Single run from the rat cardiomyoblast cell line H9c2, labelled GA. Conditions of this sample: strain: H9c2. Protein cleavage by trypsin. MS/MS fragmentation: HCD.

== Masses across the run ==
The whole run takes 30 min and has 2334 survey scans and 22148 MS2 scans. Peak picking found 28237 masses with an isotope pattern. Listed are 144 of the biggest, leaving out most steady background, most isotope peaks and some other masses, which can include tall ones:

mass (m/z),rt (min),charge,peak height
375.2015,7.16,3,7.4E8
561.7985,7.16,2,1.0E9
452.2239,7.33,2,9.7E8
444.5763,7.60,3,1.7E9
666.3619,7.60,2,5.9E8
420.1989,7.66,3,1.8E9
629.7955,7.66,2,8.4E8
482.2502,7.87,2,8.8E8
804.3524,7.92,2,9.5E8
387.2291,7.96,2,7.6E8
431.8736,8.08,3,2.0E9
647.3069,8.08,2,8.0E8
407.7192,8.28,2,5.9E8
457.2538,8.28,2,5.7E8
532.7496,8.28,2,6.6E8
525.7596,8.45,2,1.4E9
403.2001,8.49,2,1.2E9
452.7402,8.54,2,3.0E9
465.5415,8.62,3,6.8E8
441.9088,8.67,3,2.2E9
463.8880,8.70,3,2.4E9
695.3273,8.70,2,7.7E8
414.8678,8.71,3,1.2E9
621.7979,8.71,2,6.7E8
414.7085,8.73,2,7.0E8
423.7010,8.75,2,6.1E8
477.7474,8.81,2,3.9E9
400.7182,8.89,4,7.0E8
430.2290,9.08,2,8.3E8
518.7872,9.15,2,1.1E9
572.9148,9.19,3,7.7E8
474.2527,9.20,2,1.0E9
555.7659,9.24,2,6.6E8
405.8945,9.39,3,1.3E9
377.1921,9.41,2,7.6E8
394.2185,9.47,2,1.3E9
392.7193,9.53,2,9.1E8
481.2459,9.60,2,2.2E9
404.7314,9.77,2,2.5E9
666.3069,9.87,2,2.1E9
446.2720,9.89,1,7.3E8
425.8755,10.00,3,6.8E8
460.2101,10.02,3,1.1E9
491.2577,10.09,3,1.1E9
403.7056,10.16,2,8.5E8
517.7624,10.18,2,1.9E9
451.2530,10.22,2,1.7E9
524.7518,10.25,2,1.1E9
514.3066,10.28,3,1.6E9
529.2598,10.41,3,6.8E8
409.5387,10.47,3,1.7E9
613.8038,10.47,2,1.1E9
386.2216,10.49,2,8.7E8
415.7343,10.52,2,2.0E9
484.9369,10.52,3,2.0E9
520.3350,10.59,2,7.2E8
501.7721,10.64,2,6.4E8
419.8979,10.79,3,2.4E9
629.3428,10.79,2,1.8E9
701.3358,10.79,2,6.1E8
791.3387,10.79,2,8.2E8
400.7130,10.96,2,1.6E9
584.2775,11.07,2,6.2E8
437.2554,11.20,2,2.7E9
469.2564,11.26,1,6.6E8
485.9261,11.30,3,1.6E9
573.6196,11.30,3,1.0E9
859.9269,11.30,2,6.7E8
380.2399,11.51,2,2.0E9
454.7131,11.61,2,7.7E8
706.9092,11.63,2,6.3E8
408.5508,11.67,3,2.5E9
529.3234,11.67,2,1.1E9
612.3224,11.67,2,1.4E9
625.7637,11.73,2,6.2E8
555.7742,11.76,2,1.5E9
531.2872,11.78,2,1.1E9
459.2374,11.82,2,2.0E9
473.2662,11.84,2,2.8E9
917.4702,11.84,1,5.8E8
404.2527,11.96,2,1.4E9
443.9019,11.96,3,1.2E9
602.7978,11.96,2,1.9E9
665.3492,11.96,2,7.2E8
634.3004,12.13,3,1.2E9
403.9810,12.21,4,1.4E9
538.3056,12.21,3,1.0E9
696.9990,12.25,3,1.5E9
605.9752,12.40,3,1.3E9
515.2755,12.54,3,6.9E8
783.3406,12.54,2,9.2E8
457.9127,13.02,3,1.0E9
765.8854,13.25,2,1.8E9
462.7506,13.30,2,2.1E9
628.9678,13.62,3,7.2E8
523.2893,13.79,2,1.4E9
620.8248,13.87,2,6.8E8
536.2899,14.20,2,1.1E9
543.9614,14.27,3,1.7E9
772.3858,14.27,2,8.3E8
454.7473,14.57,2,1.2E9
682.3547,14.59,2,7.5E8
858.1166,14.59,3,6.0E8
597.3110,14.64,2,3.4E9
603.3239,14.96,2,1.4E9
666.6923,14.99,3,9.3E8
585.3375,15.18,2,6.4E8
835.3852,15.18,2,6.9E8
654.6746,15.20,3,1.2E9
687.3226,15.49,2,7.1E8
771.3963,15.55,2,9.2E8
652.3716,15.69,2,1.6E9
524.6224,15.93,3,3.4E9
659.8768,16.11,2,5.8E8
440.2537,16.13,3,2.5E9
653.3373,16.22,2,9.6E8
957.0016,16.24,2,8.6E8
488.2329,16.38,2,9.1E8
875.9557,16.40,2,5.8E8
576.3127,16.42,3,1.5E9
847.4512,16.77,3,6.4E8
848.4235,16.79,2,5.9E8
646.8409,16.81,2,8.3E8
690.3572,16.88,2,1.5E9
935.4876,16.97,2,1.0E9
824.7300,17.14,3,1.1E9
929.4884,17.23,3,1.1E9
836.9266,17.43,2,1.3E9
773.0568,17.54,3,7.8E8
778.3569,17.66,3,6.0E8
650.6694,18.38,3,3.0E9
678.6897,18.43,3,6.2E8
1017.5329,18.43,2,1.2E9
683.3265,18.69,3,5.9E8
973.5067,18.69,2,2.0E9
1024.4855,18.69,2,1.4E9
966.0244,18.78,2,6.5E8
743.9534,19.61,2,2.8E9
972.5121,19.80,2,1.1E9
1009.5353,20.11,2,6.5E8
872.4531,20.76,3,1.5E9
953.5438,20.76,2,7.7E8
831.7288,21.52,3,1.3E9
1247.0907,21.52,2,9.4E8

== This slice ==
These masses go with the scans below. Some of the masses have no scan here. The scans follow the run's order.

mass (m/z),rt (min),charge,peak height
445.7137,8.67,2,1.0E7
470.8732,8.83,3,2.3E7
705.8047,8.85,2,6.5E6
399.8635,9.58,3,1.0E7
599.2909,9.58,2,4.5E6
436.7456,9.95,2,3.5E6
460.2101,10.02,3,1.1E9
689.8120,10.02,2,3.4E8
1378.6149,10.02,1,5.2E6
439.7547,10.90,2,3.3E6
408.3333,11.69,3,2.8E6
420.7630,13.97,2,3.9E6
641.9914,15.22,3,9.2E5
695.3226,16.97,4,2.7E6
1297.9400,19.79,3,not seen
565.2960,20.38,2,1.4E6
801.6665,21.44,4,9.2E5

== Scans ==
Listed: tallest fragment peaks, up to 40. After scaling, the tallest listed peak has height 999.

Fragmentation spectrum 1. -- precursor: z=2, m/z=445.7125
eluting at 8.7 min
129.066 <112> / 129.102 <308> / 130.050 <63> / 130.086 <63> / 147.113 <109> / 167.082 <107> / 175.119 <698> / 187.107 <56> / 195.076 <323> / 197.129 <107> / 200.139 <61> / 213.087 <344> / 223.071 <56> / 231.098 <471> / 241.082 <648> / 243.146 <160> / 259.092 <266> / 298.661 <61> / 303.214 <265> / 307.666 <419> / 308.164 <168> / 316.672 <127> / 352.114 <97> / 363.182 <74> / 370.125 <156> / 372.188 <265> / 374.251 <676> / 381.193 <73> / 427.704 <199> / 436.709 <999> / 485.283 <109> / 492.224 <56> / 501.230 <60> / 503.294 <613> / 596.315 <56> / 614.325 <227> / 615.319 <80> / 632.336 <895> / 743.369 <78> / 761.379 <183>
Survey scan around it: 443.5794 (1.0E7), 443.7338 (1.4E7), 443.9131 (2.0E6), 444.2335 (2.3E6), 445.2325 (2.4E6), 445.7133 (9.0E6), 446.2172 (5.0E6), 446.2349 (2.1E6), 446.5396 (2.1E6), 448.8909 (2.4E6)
Assignment: EEEEAKR - 0.95
Matched peaks: 175.119 y1+, 200.139 int(AK), 231.098 a2+, 241.082 b2-H2O+, 243.146 y4-H2O++, 259.092 b2+, 303.214 y2+, 307.666 y5-H2O++, 316.672 y5++, 370.125 b3-H2O+, 372.188 y6-H2O++, 374.251 y3+, 381.193 y6++, 436.709 parent-H2O++, 485.283 y4-H2O+, 503.294 y4+, 614.325 y5-H2O+, 632.336 y5+, 743.369 y6-H2O+, 761.379 y6+

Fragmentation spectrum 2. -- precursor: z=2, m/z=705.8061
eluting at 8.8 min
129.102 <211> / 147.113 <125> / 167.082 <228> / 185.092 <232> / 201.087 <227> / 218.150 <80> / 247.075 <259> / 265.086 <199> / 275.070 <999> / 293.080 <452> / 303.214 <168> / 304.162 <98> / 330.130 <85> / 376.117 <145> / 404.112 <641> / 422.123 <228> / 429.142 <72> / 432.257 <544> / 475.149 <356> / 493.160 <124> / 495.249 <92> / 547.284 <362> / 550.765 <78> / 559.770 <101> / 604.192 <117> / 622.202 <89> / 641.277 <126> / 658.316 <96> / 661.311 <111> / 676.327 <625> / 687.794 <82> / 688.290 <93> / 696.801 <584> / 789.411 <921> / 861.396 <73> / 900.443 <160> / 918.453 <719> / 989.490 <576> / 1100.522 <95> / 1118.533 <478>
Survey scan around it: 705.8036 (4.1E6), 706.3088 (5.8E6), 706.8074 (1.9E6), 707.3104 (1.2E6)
Assignment: EM[+31.9898]EAELEDERK - 0.90
Matched peaks: 129.102 y1-H2O+, 147.113 y1+, 201.087 int(EA), 265.086 a2+, 275.070 b2-H2O+, 293.080 b2+, 303.214 y2+, 330.130 int(EAE), 404.112 b3-H2O+, 422.123 b3+, 432.257 y3+, 475.149 b4-H2O+, 493.160 b4+, 495.249 y8++, 547.284 y4+, 550.765 y9-H2O++, 559.770 y9++, 604.192 b5-H2O+, 622.202 b5+, 658.316 y5-H2O+, 676.327 y5+, 696.801 parent-H2O++, 789.411 y6+, 900.443 y7-H2O+, 918.453 y7+, 989.490 y8+, 1100.522 y9-H2O+, 1118.533 y9+

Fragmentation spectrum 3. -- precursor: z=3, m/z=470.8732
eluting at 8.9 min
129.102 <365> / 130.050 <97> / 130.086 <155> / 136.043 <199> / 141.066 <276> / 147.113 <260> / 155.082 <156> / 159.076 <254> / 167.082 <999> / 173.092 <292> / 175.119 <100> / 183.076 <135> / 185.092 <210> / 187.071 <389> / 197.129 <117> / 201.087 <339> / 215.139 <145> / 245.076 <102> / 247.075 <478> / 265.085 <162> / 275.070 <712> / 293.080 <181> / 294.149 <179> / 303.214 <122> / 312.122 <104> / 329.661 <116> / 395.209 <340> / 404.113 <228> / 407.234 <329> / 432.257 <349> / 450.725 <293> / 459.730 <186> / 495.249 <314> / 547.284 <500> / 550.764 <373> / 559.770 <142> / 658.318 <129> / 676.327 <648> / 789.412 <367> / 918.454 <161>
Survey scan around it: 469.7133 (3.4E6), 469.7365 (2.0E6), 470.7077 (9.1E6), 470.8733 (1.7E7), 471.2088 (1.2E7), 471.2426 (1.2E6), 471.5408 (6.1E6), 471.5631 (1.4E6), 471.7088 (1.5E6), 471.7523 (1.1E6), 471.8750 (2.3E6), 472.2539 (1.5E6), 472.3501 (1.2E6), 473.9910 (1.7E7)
The same neutral mass as scan 2, in a different charge state and at about the same time. Recurring here: that scan's y2+, y3+, y4+, y5+, y6+, y7+, y8++ and y9++.
Assignment: EM[+31.9898]EAELEDERK - 0.90
Matched peaks: 129.102 y1-H2O+, 130.086 y1-NH3+, 147.113 y1+, 173.092 int(EA-CO), 183.076 int(EA-H2O), 201.087 int(EA), 245.076 int(ED), 265.085 a2+, 275.070 b2-H2O+, 293.080 b2+, 303.214 y2+, 329.661 y5-H2O++, 395.209 y6++, 404.113 b3-H2O+, 432.257 y3+, 450.725 y7-H2O++, 459.730 y7++, 495.249 y8++, 547.284 y4+, 550.764 y9-H2O++, 559.770 y9++, 658.318 y5-H2O+, 676.327 y5+, 789.412 y6+, 918.454 y7+

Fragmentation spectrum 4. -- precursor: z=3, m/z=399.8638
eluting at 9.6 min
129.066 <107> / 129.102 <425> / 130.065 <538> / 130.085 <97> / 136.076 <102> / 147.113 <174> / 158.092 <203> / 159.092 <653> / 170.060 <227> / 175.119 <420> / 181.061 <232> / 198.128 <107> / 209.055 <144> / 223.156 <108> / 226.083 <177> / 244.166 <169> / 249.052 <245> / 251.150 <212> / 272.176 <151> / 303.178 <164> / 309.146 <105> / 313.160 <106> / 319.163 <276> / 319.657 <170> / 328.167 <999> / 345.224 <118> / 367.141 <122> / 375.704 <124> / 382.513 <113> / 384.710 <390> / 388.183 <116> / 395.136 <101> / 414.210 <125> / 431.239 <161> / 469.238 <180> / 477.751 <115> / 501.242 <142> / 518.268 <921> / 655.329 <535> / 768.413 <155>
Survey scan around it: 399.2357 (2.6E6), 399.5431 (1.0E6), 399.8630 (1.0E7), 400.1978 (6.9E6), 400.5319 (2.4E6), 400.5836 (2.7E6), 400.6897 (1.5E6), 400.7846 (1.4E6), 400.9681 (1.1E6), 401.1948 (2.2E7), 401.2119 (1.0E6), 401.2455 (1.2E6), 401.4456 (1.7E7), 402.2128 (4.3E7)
Assignment: ENWLHSQQR - 0.99
Matched peaks: 158.092 y1-NH3+, 159.092 immonium W, 175.119 y1+, 223.156 int(LH-CO), 226.083 b2-H2O+, 251.150 int(LH), 303.178 y2+, 319.163 y5-H2O++, 319.657 y5-NH3++, 328.167 y5++, 375.704 y6-H2O++, 384.710 y6++, 414.210 y3-NH3+, 431.239 y3+, 469.238 y7-NH3++, 477.751 y7++, 501.242 y4-NH3+, 518.268 y4+, 655.329 y5+, 768.413 y6+

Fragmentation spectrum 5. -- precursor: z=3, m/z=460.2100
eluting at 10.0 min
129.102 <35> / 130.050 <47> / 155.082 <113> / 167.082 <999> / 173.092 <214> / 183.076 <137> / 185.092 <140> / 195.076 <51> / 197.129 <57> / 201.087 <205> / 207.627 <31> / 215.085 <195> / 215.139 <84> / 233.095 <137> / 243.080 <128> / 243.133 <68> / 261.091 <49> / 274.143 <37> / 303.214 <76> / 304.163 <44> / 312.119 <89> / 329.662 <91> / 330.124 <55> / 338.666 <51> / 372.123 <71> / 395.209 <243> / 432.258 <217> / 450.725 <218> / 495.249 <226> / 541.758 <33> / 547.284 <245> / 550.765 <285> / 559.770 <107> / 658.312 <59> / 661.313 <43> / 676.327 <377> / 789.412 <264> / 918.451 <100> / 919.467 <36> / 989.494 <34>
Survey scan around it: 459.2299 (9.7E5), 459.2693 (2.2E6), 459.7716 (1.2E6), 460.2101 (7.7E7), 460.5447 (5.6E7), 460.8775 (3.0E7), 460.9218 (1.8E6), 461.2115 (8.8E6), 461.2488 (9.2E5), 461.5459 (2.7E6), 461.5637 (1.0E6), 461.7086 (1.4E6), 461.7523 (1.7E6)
Against scan 2, this peptide measures about 31.99 Da lighter. Shared peaks include scan 2's y3+, y4+, y5+, y6+, y7+, y8+, y8++ and y9++. Shifted by that mass: scan 2's b2+ to 261.091.
Assignment: EMEAELEDERK - 0.99
Matched peaks: 129.102 y1-H2O+, 173.092 int(EA-CO), 183.076 int(EA-H2O), 201.087 int(EA), 207.627 y3-H2O++, 215.139 int(EL-CO), 233.095 a2+, 243.080 b2-H2O+, 243.133 int(EL), 261.091 b2+, 274.143 y4++, 303.214 y2+, 329.662 y5-H2O++, 338.666 y5++, 372.123 b3-H2O+, 395.209 y6++, 432.258 y3+, 450.725 y7-H2O++, 495.249 y8++, 547.284 y4+, 550.765 y9-H2O++, 559.770 y9++, 658.312 y5-H2O+, 676.327 y5+, 789.412 y6+, 918.451 y7+, 989.494 y8+

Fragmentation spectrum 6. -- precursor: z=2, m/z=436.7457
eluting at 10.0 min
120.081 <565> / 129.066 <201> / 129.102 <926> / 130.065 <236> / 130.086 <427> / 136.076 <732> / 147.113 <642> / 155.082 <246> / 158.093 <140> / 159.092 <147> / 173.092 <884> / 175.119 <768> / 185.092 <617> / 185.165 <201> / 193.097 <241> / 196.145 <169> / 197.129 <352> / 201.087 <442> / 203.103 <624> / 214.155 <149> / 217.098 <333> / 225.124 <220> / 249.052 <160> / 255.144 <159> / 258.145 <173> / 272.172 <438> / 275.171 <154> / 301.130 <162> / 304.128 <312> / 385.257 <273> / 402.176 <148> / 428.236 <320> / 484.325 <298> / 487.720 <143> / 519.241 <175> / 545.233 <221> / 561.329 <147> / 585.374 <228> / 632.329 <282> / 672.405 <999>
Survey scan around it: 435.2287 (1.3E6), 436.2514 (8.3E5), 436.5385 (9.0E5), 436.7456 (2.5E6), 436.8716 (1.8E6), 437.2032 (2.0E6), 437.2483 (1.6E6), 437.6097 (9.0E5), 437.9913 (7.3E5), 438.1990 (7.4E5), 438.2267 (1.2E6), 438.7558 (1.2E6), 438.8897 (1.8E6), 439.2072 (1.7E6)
Assignment: AESTVLPR - 0.99
Matched peaks: 158.093 y1-NH3+, 173.092 a2+, 175.119 y1+, 201.087 b2+, 255.144 y2-NH3+, 272.172 y2+, 385.257 y3+, 428.236 parent-NH3++, 484.325 y4+, 585.374 y5+, 672.405 y6+

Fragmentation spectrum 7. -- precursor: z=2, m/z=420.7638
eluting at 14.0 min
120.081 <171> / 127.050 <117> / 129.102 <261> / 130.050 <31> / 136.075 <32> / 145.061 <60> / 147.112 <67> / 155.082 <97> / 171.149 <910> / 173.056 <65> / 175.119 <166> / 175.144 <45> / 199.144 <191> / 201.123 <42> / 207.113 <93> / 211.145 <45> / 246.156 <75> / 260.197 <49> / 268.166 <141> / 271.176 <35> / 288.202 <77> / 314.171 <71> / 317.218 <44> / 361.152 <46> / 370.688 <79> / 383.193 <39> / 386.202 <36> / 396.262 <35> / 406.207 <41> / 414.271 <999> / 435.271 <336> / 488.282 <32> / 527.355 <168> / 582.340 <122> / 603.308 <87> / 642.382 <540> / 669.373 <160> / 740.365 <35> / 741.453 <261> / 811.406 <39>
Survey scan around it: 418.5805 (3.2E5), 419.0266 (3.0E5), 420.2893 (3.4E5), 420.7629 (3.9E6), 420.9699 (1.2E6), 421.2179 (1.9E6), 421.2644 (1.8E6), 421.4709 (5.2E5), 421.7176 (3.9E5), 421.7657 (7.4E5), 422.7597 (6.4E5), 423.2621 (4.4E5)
Assignment: VVDIPGLK - 0.99
Matched peaks: 129.102 y1-H2O+, 147.112 y1+, 155.082 int(PG), 171.149 a2+, 199.144 b2+, 211.145 int(IP), 260.197 y2+, 268.166 int(IPG), 314.171 b3+, 317.218 y3+, 383.193 int(DIPG), 396.262 y4-H2O+, 414.271 y4+, 527.355 y5+, 642.382 y6+, 741.453 y7+

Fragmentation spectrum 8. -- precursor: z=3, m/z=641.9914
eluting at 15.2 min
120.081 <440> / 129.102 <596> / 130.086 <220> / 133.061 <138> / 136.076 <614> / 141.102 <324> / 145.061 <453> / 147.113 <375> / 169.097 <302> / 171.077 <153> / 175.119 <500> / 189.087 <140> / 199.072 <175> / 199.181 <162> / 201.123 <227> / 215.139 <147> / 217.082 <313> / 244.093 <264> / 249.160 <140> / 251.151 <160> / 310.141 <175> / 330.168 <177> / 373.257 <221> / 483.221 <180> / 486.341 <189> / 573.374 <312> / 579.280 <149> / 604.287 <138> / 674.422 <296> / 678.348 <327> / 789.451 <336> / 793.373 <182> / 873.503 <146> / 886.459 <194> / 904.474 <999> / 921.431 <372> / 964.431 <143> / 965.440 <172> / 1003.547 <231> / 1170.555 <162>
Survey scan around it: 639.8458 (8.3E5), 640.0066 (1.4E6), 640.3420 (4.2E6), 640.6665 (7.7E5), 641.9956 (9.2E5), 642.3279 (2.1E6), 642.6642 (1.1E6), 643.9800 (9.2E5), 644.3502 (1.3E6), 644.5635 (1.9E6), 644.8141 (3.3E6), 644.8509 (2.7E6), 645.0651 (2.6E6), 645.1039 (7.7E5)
Assignment: APPDPTVDQVDDTSIVVR - 0.99
Matched peaks: 141.102 a2+, 169.097 b2+, 171.077 int(TS-H2O), 175.119 y1+, 189.087 int(TS), 199.072 int(DT-H2O), 201.123 int(TV), 217.082 int(DT), 244.093 int(DQ), 310.141 int(PPD), 373.257 y3+, 486.341 y4+, 573.374 y5+, 579.280 b6+, 674.422 y6+, 678.348 b7+, 789.451 y7+, 793.373 b8+, 886.459 y8-H2O+, 904.474 y8+, 921.431 b9+, 1003.547 y9+

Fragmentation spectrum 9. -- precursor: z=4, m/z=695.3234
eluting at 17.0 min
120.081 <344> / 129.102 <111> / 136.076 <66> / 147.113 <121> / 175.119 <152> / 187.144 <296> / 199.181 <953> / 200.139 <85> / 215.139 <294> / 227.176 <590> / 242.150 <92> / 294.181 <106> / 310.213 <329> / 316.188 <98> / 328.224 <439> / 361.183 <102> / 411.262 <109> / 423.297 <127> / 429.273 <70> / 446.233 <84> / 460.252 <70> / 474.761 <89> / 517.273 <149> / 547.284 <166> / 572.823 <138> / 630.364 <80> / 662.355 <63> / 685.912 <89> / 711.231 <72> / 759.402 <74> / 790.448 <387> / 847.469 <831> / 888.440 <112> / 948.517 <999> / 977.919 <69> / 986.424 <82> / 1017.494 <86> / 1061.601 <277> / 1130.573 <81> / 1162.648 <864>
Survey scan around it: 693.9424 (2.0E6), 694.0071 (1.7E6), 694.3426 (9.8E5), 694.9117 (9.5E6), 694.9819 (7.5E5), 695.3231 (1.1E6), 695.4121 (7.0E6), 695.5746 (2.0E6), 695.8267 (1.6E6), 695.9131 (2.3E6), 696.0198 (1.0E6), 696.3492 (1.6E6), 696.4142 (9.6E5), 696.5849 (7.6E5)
Assignment: NLQAHYEDFLQDSHDSALFSVADR - 0.60
Matched peaks: 120.081 immonium F, 136.076 immonium Y, 175.119 y1+, 200.139 a2+, 361.183 y3+, 460.252 y4+, 547.284 y5+, 977.919 b17-NH3++, 986.424 b17++
Apparently also in the isolation window: IITLTGPTNAIFK [z=2] - 147.113 y1+, 227.176 b2+, 294.181 y2+, 328.224 b3+, 790.448 y7+, 847.469 y8+, 948.517 y9+, 1061.601 y10+, 1162.648 y11+

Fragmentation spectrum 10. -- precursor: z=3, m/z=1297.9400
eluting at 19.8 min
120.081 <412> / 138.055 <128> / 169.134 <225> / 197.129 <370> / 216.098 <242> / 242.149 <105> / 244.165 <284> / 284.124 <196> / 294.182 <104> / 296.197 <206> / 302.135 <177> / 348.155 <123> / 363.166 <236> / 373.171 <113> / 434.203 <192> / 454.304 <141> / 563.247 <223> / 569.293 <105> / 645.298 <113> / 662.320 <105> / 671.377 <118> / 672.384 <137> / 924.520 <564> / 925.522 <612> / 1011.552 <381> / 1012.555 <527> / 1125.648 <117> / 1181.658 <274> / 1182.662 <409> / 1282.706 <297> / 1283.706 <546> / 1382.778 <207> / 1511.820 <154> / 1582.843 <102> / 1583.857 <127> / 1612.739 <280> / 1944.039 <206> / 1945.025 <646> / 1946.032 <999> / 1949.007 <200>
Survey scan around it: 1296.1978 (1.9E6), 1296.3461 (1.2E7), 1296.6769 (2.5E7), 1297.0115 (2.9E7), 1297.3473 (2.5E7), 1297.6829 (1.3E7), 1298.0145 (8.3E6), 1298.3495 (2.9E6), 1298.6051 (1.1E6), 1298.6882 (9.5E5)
Assignment: ETAAPVVPELSSDIDSSNFDDIEDDKGDVETFPIPK - 0.60
Matched peaks: 120.081 immonium F, 244.165 y2+, 284.124 b3-H2O+, 302.135 b3+, 373.171 b4+, 454.304 y4+, 569.293 b6+, 1612.739 y29++

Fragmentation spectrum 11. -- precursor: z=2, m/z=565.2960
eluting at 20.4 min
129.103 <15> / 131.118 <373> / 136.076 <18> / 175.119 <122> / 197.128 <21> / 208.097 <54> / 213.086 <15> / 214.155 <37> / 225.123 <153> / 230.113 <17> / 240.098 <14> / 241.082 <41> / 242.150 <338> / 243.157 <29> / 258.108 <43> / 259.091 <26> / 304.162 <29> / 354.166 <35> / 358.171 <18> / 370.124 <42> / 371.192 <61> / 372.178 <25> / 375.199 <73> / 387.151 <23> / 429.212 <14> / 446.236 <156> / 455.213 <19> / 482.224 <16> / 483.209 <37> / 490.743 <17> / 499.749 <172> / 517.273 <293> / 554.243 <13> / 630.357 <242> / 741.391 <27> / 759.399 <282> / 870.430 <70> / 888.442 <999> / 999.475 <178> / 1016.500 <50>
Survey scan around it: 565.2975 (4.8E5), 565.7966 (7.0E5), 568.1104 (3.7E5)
Assignment: LQEELAAAER - 0.99
Matched peaks: 175.119 y1+, 214.155 a2+, 225.123 b2-NH3+, 230.113 int(QE-CO), 240.098 int(QE-H2O), 241.082 int(EE-H2O), 242.150 b2+, 258.108 int(QE), 259.091 int(EE), 304.162 y2+, 354.166 b3-NH3+, 358.171 y3-NH3+, 371.192 b3+, 372.178 int(EEL), 375.199 y3+, 387.151 int(QEE), 429.212 y4-NH3+, 446.236 y4+, 482.224 b4-H2O+, 483.209 b4-NH3+, 499.749 y9-H2O++, 517.273 y5+, 630.357 y6+, 741.391 y7-H2O+, 759.399 y7+, 870.430 y8-H2O+, 888.442 y8+, 999.475 y9-NH3+, 1016.500 y9+

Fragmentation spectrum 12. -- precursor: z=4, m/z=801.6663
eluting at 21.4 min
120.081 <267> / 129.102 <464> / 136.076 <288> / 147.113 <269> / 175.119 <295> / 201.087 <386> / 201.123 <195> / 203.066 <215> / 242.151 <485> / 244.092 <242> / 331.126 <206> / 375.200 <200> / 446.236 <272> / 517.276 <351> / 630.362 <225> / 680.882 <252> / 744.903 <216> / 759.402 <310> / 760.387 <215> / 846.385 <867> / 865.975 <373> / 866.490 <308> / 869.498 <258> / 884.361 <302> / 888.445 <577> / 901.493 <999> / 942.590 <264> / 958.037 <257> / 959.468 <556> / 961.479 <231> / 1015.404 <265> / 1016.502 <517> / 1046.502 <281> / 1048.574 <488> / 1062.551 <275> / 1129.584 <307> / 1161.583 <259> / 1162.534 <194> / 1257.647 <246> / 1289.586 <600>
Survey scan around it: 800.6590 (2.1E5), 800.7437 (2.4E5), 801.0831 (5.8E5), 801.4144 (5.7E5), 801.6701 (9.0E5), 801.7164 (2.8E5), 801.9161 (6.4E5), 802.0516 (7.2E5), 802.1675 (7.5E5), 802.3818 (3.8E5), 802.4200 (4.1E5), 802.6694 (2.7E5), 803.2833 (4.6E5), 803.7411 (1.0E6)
Assignment: KLEGDSTDLSDQIAELQAQIAELKM[+15.9949]Q[+0.9840]LAK - 0.80
Matched peaks: 129.102 y1-H2O+, 147.113 y1+, 201.123 y2-NH3+, 331.126 int(SDQ), 680.882 y12++, 744.903 y13++, 846.385 b8+, 865.975 y15++, 869.498 y16-CH4SO++, 901.493 y16++, 958.037 y17++, 959.468 b9+, 1046.502 b10+, 1048.574 y9+, 1289.586 b12+

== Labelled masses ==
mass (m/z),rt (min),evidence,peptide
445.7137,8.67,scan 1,EEEEAKR
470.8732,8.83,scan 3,EM[+31.9898]EAELEDERK
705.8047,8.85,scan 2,EM[+31.9898]EAELEDERK
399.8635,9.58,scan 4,ENWLHSQQR
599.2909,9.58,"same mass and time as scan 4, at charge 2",ENWLHSQQR
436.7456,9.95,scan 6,AESTVLPR
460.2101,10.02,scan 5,EMEAELEDERK
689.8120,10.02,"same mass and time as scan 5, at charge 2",EMEAELEDERK
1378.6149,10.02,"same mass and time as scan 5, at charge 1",EMEAELEDERK
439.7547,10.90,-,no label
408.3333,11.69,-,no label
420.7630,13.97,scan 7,VVDIPGLK
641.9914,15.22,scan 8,APPDPTVDQVDDTSIVVR
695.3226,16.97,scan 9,NLQAHYEDFLQDSHDSALFSVADR (uncertain)
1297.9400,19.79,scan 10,ETAAPVVPELSSDIDSSNFDDIEDDKGDVETFPIPK (uncertain)
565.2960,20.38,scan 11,LQEELAAAER
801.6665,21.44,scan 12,KLEGDSTDLSDQIAELQAQIAELKM[+15.9949]Q[+0.9840]LAK (uncertain)